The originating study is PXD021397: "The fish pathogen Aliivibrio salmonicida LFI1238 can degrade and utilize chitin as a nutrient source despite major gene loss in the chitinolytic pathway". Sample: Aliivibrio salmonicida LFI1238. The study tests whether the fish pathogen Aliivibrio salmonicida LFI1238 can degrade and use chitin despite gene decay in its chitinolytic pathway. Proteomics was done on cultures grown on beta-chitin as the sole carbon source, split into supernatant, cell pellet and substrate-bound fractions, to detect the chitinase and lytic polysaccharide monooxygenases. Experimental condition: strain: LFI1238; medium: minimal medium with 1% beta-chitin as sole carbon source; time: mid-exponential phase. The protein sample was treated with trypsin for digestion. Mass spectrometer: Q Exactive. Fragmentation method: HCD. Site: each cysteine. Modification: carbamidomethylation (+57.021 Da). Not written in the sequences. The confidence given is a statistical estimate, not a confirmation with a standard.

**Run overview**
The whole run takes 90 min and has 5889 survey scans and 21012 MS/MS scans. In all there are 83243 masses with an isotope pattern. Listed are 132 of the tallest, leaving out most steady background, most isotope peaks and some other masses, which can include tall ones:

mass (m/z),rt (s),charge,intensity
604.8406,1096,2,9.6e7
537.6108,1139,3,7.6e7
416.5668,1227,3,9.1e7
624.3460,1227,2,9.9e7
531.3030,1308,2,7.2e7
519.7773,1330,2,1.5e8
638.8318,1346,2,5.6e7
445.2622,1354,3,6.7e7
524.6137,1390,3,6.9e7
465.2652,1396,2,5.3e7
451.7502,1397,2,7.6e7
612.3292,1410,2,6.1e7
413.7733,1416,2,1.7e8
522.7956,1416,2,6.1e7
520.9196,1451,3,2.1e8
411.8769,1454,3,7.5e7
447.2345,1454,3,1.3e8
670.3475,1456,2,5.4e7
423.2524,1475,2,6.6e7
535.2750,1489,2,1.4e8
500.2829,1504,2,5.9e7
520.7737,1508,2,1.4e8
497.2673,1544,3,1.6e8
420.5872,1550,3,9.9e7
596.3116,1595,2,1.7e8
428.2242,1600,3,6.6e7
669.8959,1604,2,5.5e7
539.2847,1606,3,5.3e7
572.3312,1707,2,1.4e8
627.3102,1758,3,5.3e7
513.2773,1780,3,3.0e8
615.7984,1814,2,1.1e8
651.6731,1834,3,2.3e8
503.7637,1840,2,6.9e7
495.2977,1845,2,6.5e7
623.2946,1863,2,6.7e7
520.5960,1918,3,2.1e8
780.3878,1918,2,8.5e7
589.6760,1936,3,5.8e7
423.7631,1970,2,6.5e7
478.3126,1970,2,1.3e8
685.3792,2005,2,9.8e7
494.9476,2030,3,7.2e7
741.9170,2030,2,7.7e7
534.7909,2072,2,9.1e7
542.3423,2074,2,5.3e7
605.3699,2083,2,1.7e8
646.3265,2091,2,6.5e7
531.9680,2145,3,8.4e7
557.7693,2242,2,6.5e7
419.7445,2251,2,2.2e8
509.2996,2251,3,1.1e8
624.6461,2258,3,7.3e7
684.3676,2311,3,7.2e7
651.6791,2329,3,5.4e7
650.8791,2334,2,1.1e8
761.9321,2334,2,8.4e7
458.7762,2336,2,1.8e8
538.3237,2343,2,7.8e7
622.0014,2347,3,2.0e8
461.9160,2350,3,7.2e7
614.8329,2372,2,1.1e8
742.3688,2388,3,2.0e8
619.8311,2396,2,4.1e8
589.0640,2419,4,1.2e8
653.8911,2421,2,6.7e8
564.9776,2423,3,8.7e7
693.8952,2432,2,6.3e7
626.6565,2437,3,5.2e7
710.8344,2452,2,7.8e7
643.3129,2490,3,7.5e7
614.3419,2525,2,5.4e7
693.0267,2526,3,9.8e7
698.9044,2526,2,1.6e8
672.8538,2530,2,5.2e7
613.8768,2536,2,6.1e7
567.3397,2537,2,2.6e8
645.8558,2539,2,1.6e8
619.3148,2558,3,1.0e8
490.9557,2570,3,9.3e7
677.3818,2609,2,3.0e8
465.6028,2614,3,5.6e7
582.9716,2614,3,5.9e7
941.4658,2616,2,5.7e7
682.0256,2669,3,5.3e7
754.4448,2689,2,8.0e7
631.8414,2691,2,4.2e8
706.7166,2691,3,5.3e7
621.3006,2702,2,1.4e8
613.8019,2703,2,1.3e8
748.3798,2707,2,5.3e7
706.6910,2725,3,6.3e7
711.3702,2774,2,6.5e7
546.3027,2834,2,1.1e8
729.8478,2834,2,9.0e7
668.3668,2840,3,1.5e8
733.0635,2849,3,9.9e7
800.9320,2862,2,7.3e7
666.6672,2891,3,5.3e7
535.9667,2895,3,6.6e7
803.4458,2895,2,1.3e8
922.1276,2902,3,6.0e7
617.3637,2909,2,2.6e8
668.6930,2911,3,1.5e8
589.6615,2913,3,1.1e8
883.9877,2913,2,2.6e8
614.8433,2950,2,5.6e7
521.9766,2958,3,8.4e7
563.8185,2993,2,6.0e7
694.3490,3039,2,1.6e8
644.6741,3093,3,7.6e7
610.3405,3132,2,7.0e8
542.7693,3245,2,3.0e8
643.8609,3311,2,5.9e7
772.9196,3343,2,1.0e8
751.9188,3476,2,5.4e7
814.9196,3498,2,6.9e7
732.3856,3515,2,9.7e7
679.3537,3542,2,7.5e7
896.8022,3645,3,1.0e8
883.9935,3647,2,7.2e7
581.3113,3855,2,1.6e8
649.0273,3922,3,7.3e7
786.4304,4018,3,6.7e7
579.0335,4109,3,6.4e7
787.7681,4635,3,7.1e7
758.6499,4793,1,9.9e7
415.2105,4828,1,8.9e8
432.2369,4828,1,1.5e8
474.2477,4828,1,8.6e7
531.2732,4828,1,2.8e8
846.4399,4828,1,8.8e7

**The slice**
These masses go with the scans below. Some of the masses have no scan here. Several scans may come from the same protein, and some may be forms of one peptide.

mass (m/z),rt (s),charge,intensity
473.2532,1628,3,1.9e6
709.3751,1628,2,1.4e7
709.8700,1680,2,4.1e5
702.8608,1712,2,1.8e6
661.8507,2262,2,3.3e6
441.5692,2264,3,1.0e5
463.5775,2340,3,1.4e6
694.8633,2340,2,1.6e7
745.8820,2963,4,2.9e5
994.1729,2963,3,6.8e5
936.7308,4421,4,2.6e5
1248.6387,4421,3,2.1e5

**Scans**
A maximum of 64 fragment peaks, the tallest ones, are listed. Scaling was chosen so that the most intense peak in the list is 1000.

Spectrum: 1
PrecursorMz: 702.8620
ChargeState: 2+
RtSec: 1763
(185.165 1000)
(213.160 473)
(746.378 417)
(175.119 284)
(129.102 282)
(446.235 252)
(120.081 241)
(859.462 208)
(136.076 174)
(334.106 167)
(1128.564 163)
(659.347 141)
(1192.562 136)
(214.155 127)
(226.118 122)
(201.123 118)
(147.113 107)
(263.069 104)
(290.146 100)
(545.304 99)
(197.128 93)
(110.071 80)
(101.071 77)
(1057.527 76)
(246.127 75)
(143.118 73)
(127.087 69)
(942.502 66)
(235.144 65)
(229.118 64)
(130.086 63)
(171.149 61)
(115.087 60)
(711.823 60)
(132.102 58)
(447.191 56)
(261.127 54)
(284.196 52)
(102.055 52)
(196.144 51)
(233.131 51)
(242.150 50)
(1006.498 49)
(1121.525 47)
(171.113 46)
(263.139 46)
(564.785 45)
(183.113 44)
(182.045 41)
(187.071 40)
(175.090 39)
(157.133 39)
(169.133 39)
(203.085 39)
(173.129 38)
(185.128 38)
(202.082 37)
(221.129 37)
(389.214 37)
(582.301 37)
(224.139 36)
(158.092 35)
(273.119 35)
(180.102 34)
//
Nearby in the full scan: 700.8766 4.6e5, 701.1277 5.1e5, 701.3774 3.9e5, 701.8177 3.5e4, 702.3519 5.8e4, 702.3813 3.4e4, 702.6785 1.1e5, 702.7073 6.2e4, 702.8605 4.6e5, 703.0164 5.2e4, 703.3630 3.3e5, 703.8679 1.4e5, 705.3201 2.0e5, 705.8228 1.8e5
Match: VIADM(+15.99)LSNVGVDR
Reliability: 0.99
Lower-ranked matches: none
Protein: Ribose-phosphate pyrophosphokinase (prs, B6EHH1)
Fragment matches:
int(IA-CO): 157.133
y(1)-NH3: 158.092
int(LS-CO): 173.129
y(1): 175.119
int(LS-H2O): 183.113
int(IA): 185.128
a(2): 185.165
int(AD): 187.071
int(LS): 201.123
int(SN): 202.082
b(2): 213.160
int(M(+15.99)L-CO): 233.131
int(M(+15.99)L): 261.127
int(DM(+15.99)): 263.069
y(2)-NH3: 273.119
b(3): 284.196
y(2): 290.146
int(ADM(+15.99)): 334.106
y(3): 389.214
y(4): 446.235
int(IADM(+15.99)): 447.191
y(5): 545.304
b(6): 659.347
b(7): 746.378
y(8): 859.462
y(9)-CH4SO: 942.502
y(9): 1006.498
y(10)-CH4SO: 1057.527
y(10): 1121.525
y(11)-CH4SO: 1128.564
y(11): 1192.562

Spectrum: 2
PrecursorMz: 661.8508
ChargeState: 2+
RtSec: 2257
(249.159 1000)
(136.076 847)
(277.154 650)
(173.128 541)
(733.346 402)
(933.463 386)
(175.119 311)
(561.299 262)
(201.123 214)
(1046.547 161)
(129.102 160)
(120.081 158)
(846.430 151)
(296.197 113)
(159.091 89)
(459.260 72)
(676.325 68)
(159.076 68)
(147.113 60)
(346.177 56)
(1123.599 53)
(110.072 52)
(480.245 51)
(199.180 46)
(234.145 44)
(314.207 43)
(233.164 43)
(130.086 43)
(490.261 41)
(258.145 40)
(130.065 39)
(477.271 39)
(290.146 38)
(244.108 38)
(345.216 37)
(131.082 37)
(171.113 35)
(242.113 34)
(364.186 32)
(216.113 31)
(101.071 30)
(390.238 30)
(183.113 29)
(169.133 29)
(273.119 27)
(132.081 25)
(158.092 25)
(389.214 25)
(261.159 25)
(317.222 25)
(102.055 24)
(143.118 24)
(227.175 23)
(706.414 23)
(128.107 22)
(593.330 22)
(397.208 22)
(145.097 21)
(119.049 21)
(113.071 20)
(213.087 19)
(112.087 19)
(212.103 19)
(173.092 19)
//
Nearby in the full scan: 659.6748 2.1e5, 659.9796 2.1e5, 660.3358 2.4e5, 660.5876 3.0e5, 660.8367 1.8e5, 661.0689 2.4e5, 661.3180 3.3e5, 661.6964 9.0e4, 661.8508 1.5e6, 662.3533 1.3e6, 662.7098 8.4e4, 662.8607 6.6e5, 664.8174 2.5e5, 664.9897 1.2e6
Match: LYISLGDATVDR
Reliability: 0.99
Lower-ranked matches: none
Protein: Ribose-phosphate pyrophosphokinase (prs, B6EHH1)
Fragment matches:
immonium R-NH3: 112.087
immonium Y: 136.076
int(LG-CO): 143.118
int(AT-CO): 145.097
y(1)-NH3: 158.092
int(LG): 171.113
int(AT): 173.092
y(1): 175.119
a(2): 249.159
y(2)-NH3: 273.119
b(2): 277.154
y(2): 290.146
int(ISL-H2O): 296.197
int(ISL): 314.207
int(YIS-H2O): 346.177
int(YIS): 364.186
y(3): 389.214
b(3): 390.238
b(4)-H2O: 459.260
b(4): 477.271
y(4): 490.261
y(5): 561.299
y(6): 676.325
y(7): 733.346
y(8): 846.430
y(9): 933.463
y(10): 1046.547
Probable co-eluting peptide: SIGSSSVLIFGEK, 2+, precursor 662.36. Ions: y(1) 147.113, b(2) 201.123, b(3) 258.145, y(4) 480.245, y(5) 593.330, y(6) 706.414, y(11) 1123.599

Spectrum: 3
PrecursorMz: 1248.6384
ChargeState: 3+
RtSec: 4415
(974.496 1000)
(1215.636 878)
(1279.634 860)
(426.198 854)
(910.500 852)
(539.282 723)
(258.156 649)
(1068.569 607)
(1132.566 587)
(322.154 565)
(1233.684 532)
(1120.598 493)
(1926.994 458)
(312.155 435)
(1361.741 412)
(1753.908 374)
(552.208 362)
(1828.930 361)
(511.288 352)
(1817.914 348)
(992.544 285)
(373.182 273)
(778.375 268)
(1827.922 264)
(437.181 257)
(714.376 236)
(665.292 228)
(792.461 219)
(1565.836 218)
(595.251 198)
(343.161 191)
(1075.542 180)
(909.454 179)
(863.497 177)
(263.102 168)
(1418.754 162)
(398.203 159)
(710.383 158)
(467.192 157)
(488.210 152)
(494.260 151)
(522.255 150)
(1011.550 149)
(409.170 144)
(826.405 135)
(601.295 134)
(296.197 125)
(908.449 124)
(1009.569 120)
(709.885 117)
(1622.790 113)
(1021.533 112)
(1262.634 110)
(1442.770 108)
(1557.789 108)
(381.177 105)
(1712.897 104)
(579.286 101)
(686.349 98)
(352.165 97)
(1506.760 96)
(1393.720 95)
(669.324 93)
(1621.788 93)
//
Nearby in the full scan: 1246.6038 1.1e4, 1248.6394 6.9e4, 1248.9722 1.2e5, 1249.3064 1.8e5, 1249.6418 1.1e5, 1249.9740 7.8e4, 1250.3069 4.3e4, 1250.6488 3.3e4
Match: VLTIDLHAEQIQGFFDVPVDNIFGTPVLLDDM(+15.99)R
Reliability: 0.99
Lower-ranked matches: none
Protein: Ribose-phosphate pyrophosphokinase (prs, B6EHH1)
Fragment matches:
y(2)-CH4SO: 258.156
int(FD): 263.102
b(3)-H2O: 296.197
int(DVP): 312.155
y(2): 322.154
int(DNI): 343.161
int(GFF): 352.165
y(3)-CH4SO: 373.182
y(6)-NH3++: 381.177
int(PVDN): 426.198
y(3): 437.181
int(GFFD): 467.192
y(4)-CH4SO: 488.210
int(PVDNI): 539.282
y(4): 552.208
y(5)-CH4SO: 601.295
y(5): 665.292
int(PVDNIF): 686.349
b(13)++: 709.885
b(13)++ 13C: 710.383
y(6)-CH4SO: 714.376
y(6): 778.375
b(7): 792.461
b(8): 863.497
y(16)++: 909.454
y(8)-CH4SO: 910.500
y(8): 974.496
b(9): 992.544
y(9)-CH4SO: 1011.550
y(10)-CH4SO: 1068.569
y(9): 1075.542
b(10): 1120.598
y(10): 1132.566
y(11)-CH4SO: 1215.636
b(11): 1233.684
y(11): 1279.634
b(12): 1361.741
b(13): 1418.754
y(13)-CH4SO: 1442.770
y(13): 1506.760
y(14)-CH4SO: 1557.789
b(14): 1565.836
y(14): 1621.788
y(14) 13C: 1622.790
b(15): 1712.897
y(16)-CH4SO: 1753.908
y(16): 1817.914
b(16): 1827.922
b(16) 13C: 1828.930
b(17): 1926.994

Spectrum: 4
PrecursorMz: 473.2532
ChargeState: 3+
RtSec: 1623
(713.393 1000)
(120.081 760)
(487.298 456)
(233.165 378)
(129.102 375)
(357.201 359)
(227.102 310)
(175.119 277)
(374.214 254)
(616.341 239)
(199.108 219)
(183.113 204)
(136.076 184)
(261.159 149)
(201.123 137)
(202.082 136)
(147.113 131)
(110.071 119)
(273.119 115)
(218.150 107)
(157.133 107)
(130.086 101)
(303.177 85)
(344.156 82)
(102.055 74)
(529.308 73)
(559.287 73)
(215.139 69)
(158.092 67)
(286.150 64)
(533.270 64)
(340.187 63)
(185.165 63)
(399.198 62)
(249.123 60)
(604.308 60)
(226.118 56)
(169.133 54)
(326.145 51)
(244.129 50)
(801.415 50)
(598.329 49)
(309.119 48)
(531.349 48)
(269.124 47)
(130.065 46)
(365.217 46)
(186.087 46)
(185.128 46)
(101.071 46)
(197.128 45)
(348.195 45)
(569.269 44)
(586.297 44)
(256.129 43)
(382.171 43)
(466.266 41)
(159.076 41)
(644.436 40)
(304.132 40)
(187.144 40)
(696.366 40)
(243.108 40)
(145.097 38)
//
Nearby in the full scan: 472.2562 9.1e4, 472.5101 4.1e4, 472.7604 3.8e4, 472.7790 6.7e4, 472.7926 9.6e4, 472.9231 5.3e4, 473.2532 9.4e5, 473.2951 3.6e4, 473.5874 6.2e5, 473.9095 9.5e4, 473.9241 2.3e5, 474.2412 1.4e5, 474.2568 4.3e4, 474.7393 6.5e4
Match: LFTGNATPELAQR
Reliability: 0.99
Lower-ranked matches: none
Protein: Ribose-phosphate pyrophosphokinase (prs, B6EHH1)
Fragment matches:
immonium Q: 101.071
immonium E: 102.055
immonium F: 120.081
int(LA-CO): 157.133
y(1)-NH3: 158.092
int(TG): 159.076
y(1): 175.119
int(LA): 185.128
int(NA): 186.087
int(TP): 199.108
int(PE): 227.102
a(2): 233.165
int(GNA): 243.108
int(FT): 249.123
b(2): 261.159
int(TGN): 273.119
y(2)-NH3: 286.150
y(2): 303.177
int(PEL): 340.187
int(TGNA): 344.156
y(6)-H2O++: 348.195
y(6)++: 357.201
y(3): 374.214
y(4): 487.298
b(5): 533.270
b(6)-H2O: 586.297
y(5)-H2O: 598.329
b(6): 604.308
y(5): 616.341
y(6)-NH3: 696.366
y(6): 713.393

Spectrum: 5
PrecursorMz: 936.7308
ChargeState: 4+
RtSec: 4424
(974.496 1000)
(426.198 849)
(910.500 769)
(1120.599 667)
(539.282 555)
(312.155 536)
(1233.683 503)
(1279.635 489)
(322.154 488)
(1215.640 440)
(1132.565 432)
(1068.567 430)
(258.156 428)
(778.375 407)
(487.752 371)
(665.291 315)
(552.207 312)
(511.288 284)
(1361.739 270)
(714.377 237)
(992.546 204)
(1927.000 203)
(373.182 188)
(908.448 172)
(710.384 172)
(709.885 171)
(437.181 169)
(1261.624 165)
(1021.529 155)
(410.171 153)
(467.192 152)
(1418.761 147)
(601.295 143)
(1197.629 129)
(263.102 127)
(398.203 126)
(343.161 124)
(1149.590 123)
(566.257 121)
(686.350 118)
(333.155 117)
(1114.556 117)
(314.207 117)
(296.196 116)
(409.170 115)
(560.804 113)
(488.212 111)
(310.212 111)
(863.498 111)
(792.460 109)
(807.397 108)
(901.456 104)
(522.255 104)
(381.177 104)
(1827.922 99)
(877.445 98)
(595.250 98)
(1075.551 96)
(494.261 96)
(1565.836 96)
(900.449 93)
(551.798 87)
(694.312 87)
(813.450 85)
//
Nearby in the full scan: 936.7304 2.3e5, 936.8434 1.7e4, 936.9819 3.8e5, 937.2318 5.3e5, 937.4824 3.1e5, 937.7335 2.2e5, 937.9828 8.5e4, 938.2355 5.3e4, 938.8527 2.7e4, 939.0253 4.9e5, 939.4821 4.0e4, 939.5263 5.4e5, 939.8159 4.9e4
The same neutral mass as scan 3, in a different charge state and at about the same time. Shared peaks include that scan's y(3), y(4), y(5), y(6), y(8), y(9), y(10) and y(11).
Match: VLTIDLHAEQIQGFFDVPVDNIFGTPVLLDDM(+15.99)R
Reliability: 0.99
Lower-ranked matches: none
Protein: Ribose-phosphate pyrophosphokinase (prs, B6EHH1)
Fragment matches:
y(2)-CH4SO: 258.156
int(FD): 263.102
b(3)-H2O: 296.196
int(PVL): 310.212
int(DVP): 312.155
b(3): 314.207
y(2): 322.154
int(QGF): 333.155
int(DNI): 343.161
y(3)-CH4SO: 373.182
y(6)-NH3++: 381.177
int(FFD): 410.171
int(PVDN): 426.198
y(3): 437.181
int(GFFD): 467.192
y(8)++: 487.752
y(4)-CH4SO: 488.212
int(PVDNI): 539.282
b(10)-H2O++: 551.798
y(4): 552.207
b(10)++: 560.804
y(5)-CH4SO: 601.295
y(5): 665.291
int(PVDNIF): 686.350
b(13)++: 709.885
b(13)++ 13C: 710.384
y(6)-CH4SO: 714.377
y(6): 778.375
b(7): 792.460
y(7)-CH4SO: 813.450
b(8): 863.498
y(7): 877.445
y(16)-H2O++: 900.449
y(8)-CH4SO: 910.500
y(8): 974.496
b(9): 992.546
y(10)-CH4SO: 1068.567
y(9): 1075.551
y(10)-H2O: 1114.556
b(10): 1120.599
y(10): 1132.565
y(11)-CH4SO: 1215.640
b(11): 1233.683
y(11)-H2O: 1261.624
y(11): 1279.635
b(12): 1361.739
b(13): 1418.761
b(14): 1565.836
b(16): 1827.922
b(17): 1927.000

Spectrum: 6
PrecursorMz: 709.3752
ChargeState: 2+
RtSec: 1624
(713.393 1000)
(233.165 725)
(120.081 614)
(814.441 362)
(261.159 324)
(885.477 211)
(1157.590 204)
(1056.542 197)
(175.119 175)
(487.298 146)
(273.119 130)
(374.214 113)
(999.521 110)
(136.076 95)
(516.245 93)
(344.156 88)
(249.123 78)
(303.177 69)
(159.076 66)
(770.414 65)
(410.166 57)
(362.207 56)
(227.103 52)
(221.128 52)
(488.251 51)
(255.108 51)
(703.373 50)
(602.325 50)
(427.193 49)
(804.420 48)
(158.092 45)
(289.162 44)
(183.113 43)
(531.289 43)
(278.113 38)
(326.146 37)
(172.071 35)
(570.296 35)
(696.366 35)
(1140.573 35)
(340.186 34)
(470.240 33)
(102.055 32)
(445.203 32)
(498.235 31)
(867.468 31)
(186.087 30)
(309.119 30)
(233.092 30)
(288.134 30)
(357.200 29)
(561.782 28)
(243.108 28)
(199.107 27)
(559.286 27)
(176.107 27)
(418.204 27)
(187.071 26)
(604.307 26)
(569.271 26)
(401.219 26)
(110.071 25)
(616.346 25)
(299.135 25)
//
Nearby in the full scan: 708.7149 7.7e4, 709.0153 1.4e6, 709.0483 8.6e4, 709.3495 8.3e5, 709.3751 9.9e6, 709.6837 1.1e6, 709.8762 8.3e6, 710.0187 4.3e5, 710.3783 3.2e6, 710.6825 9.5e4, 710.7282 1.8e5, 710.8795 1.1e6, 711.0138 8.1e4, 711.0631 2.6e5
Same neutral mass as scan 4, in a different charge state and at about the same time. Recurring here: scan 4's b(6), y(1), y(2), y(3), y(4), y(5), y(6) and y(6)++.
Match: LFTGNATPELAQR
Reliability: 0.99
Lower-ranked matches: none
Protein: Ribose-phosphate pyrophosphokinase (prs, B6EHH1)
Fragment matches:
immonium E: 102.055
immonium F: 120.081
y(1)-NH3: 158.092
int(TG): 159.076
int(GN): 172.071
y(1): 175.119
int(NA): 186.087
int(TP): 199.107
int(FT-CO): 221.128
int(PE): 227.103
a(2): 233.165
int(GNA): 243.108
int(FT): 249.123
int(TGN-H2O): 255.108
b(2): 261.159
int(TGN): 273.119
y(2): 303.177
int(PEL): 340.186
int(TGNA): 344.156
y(6)++: 357.200
b(3): 362.207
y(3): 374.214
b(4)-H2O: 401.219
y(4): 487.298
b(5)-NH3: 516.245
y(11)-H2O++: 570.296
b(6): 604.307
y(5): 616.346
y(6)-NH3: 696.366
y(6): 713.393
y(7): 814.441
y(8)-H2O: 867.468
y(8): 885.477
y(9): 999.521
y(10): 1056.542
y(11)-NH3: 1140.573
y(11): 1157.590

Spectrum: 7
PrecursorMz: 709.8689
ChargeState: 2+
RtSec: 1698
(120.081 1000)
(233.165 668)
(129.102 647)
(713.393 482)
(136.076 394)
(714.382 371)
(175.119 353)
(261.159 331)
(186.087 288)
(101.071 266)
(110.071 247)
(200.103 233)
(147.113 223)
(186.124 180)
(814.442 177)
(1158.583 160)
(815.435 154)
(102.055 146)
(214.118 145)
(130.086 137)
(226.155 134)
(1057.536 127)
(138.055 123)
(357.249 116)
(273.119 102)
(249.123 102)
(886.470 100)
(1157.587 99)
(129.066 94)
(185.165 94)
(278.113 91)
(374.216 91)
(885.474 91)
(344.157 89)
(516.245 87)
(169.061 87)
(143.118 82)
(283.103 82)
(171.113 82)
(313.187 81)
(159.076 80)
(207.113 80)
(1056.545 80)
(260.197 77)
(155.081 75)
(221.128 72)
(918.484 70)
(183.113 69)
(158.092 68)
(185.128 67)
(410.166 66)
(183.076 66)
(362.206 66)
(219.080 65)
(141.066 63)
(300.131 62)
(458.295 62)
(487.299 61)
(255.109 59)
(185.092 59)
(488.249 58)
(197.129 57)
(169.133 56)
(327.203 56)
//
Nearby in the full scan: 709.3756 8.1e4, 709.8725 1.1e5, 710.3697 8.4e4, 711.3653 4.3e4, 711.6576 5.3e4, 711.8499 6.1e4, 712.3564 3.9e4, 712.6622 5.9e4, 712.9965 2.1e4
Compared with scan 4, the neutral mass is about 0.99 Da heavier. Recurring here: scan 4's b(2), y(1), y(3), y(4) and y(6).
Match: LFTGN(+0.98)ATPELAQR
Reliability: 0.95
Lower-ranked matches: none
Protein: Ribose-phosphate pyrophosphokinase (prs, B6EHH1)
Fragment matches:
immonium Q: 101.071
immonium E: 102.055
immonium F: 120.081
y(1)-NH3: 158.092
y(1): 175.119
a(2): 233.165
b(2): 261.159
int(LAQ): 313.187
b(3): 362.206
y(3): 374.216
y(4): 487.299
b(5)-H2O: 516.245
y(6): 713.393
y(7): 814.442
y(8): 885.474
y(8) 13C: 886.470
y(10): 1057.536
y(11): 1158.583

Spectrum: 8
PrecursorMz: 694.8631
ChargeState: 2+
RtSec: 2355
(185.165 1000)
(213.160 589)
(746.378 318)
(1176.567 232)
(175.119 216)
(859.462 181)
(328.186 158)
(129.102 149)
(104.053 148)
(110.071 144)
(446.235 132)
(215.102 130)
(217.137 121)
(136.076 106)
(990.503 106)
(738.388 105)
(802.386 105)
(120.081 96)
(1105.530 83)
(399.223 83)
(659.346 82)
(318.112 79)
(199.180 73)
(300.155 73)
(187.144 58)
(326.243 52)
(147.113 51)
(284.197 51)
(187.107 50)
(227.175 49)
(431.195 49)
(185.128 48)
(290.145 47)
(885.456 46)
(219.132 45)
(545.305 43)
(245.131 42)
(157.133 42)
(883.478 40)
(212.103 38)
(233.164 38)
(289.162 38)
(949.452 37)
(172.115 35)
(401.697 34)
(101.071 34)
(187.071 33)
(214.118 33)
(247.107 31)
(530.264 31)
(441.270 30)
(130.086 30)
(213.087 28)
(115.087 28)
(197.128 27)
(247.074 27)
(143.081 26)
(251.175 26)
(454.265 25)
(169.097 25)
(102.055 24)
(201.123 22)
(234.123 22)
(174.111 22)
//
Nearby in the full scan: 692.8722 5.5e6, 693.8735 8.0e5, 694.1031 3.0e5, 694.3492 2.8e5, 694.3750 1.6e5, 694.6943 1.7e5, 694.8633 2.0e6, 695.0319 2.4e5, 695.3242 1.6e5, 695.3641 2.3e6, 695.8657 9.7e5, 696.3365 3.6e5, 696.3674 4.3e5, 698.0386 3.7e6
Against scan 1, this peptide measures about 16.00 Da lighter. The peaks in common include that scan's b(2), b(3), y(1), y(2), y(4), y(5) and y(8). Shifted by that mass: that scan's y(9) to 990.503, y(10) to 1105.530, y(11) to 1176.567.
Match: VIADMLSNVGVDR
Reliability: 0.99
Lower-ranked matches: none
Protein: Ribose-phosphate pyrophosphokinase (prs, B6EHH1)
Fragment matches:
immonium M: 104.053
int(IA-CO): 157.133
y(1): 175.119
int(IA): 185.128
a(2): 185.165
int(AD): 187.071
int(VD-CO): 187.107
int(LS): 201.123
b(2): 213.160
int(NV): 214.118
int(VD): 215.102
int(ML-CO): 217.137
int(ML): 245.131
int(DM): 247.074
b(3): 284.197
y(2): 290.145
int(IAD): 300.155
int(ADM): 318.112
b(4): 399.223
int(IADM): 431.195
y(4): 446.235
b(5): 530.264
y(5): 545.305
y(6): 659.346
y(7): 746.378
y(8): 859.462
y(9): 990.503
y(10): 1105.530
y(11): 1176.567

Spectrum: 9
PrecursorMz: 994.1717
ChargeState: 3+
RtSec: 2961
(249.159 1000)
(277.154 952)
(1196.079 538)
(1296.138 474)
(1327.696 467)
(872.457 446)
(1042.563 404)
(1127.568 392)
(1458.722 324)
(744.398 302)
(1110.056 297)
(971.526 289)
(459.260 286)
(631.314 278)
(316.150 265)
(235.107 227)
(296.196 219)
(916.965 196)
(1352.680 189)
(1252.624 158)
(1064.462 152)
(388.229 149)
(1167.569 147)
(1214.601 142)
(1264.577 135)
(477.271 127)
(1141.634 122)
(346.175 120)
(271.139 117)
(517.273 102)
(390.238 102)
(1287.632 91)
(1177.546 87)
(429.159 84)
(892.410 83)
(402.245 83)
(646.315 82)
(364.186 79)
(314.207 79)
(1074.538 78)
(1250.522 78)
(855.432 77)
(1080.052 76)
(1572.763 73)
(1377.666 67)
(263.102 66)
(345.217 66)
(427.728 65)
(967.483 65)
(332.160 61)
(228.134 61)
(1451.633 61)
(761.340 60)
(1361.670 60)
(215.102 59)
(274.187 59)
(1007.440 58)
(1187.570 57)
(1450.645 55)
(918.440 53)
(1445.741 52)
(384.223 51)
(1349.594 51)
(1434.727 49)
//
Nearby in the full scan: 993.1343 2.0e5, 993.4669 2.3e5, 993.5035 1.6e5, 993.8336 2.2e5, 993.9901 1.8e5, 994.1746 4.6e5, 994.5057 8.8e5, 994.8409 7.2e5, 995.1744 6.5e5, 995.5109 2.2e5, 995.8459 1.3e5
Against scan 2, the neutral mass is about 1657.81 Da heavier. Shared peaks include that scan's b(2), b(3) and b(4).
Match: LYISLGDATVDRFSDGEVAVQINENVR
Reliability: 0.99
Lower-ranked matches: none
Protein: Ribose-phosphate pyrophosphokinase (prs, B6EHH1)
Fragment matches:
int(VD): 215.102
int(VQ): 228.134
int(FS): 235.107
a(2): 249.159
y(2): 274.187
b(2): 277.154
int(ISL-H2O): 296.196
int(ISL): 314.207
y(6)-NH3++: 364.186
y(3): 388.229
b(3): 390.238
y(7)-H2O++: 427.728
b(4)-H2O: 459.260
b(4): 477.271
y(4): 517.273
y(5): 631.314
y(6): 744.398
y(7)-NH3: 855.432
y(7): 872.457
y(16)++: 916.965
y(8): 971.526
y(9): 1042.563
y(19)++: 1074.538
y(20)++: 1110.056
y(10): 1141.634
y(21)++: 1167.569
y(22)-NH3++: 1187.570
y(22)++: 1196.079
y(23)++: 1252.624
y(24)-NH3++: 1287.632
y(24)++: 1296.138
y(12): 1327.696
y(25)++: 1352.680
b(13)-NH3: 1434.727
Probable co-eluting peptide: SLDVNPFSPIGVDEDQVR, 2+, precursor 993.99. Ions: b(3) 316.150, y(3) 402.245, y(5) 646.315, y(6) 761.340, b(11) 1127.568, y(11) 1214.601, y(12) 1361.670, y(13) 1458.722, y(14) 1572.763

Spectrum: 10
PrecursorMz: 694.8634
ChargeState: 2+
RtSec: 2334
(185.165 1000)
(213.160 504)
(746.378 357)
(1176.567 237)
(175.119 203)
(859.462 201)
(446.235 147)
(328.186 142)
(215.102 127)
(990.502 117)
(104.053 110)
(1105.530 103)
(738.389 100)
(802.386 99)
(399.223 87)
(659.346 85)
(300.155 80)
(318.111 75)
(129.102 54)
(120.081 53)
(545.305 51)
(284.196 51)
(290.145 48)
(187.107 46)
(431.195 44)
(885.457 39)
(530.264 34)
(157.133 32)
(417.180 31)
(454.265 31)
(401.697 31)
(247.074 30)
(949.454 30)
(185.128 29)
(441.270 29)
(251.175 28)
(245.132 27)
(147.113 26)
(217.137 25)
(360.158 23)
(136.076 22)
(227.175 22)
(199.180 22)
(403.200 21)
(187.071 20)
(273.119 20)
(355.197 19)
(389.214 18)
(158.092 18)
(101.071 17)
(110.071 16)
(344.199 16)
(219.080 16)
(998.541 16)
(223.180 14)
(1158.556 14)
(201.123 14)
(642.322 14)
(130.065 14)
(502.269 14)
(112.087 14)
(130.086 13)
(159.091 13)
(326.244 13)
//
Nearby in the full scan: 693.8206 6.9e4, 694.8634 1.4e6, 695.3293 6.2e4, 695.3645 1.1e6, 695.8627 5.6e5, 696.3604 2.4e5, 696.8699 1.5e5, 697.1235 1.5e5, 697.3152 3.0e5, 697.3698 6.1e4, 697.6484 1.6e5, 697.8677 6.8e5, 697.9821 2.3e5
The same precursor as scan 8 and at about the same time. The peaks in common include scan 8's y(4), y(5), y(6), y(7), y(8), y(9), y(10) and y(11).
Match: VIADMLSNVGVDR
Reliability: 0.99
Lower-ranked matches: none
Protein: Ribose-phosphate pyrophosphokinase (prs, B6EHH1)
Fragment matches:
immonium M: 104.053
immonium R-NH3: 112.087
int(IA-CO): 157.133
y(1)-NH3: 158.092
y(1): 175.119
int(IA): 185.128
a(2): 185.165
int(AD): 187.071
int(VD-CO): 187.107
int(LS): 201.123
b(2): 213.160
int(VD): 215.102
int(ML-CO): 217.137
int(DM-CO): 219.080
int(ML): 245.132
int(DM): 247.074
y(2)-NH3: 273.119
b(3): 284.196
y(2): 290.145
int(IAD): 300.155
int(ADM): 318.111
int(DML): 360.158
y(3): 389.214
b(4): 399.223
int(IADM): 431.195
y(4): 446.235
a(5): 502.269
b(5): 530.264
y(5): 545.305
y(6)-NH3: 642.322
y(6): 659.346
y(7): 746.378
y(8): 859.462
y(9): 990.502
y(10): 1105.530
y(11)-H2O: 1158.556
y(11): 1176.567

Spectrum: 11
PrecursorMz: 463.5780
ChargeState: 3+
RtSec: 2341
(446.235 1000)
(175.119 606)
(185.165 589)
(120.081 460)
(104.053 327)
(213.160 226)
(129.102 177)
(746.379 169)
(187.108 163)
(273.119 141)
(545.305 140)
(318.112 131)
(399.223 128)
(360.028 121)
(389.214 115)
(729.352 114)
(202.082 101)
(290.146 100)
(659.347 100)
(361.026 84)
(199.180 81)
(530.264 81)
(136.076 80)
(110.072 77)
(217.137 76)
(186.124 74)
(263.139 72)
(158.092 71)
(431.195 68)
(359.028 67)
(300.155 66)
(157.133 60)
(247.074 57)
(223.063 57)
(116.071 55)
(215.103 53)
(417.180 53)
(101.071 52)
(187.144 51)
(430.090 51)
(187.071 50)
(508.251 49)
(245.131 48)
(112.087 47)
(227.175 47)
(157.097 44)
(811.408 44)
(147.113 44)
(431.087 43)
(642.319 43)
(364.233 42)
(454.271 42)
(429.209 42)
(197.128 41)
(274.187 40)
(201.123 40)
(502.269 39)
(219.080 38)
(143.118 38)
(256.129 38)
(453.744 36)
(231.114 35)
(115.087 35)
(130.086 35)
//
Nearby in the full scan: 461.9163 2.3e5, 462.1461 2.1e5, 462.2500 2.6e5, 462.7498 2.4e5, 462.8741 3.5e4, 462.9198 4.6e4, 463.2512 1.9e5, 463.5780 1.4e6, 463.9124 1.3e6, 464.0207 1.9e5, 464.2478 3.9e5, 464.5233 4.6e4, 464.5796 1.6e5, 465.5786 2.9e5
Same neutral mass as scan 10, at another charge and at about the same time. The peaks in common include scan 10's b(5), y(1), y(2), y(3), y(4), y(5), y(6) and y(7).
Match: VIADMLSNVGVDR
Reliability: 0.99
Lower-ranked matches: none
Protein: Ribose-phosphate pyrophosphokinase (prs, B6EHH1)
Fragment matches:
immonium M: 104.053
immonium R-NH3: 112.087
int(VG-CO): 129.102
int(VG): 157.097
y(1)-NH3: 158.092
y(1): 175.119
a(2): 185.165
int(AD): 187.071
int(VD-CO): 187.108
int(LS): 201.123
int(SN): 202.082
b(2): 213.160
int(VD): 215.103
int(ML-CO): 217.137
int(DM-CO): 219.080
int(ML): 245.131
int(DM): 247.074
y(2)-NH3: 273.119
y(2): 290.146
int(IAD): 300.155
int(ADM): 318.112
y(3): 389.214
b(4): 399.223
y(4)-NH3: 429.209
int(IADM): 431.195
y(4): 446.235
a(5): 502.269
b(5): 530.264
y(5): 545.305
y(6)-NH3: 642.319
y(6): 659.347
y(7)-NH3: 729.352
y(7): 746.379

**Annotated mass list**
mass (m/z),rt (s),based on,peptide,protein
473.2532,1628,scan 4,LFTGNATPELAQR,prs
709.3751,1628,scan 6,LFTGNATPELAQR,prs
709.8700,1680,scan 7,LFTGN(+0.98)ATPELAQR,prs
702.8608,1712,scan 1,VIADM(+15.99)LSNVGVDR,prs
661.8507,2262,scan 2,LYISLGDATVDR,prs
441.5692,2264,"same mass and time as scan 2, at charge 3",LYISLGDATVDR,prs
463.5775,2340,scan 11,VIADMLSNVGVDR,prs
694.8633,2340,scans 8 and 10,VIADMLSNVGVDR,prs
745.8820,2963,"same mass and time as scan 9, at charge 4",LYISLGDATVDRFSDGEVAVQINENVR,prs
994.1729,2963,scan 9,LYISLGDATVDRFSDGEVAVQINENVR,prs
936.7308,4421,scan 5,VLTIDLHAEQIQGFFDVPVDNIFGTPVLLDDM(+15.99)R,prs
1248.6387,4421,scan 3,VLTIDLHAEQIQGFFDVPVDNIFGTPVLLDDM(+15.99)R,prs

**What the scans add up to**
- Scans 1, 2, 3, 4, 5, 6, 7, 8, 9, 10 and 11: 5 peptides of Ribose-phosphate pyrophosphokinase (prs, B6EHH1). These scans cover residues 23-35, 40-66 and 129-174 of its 332 residues.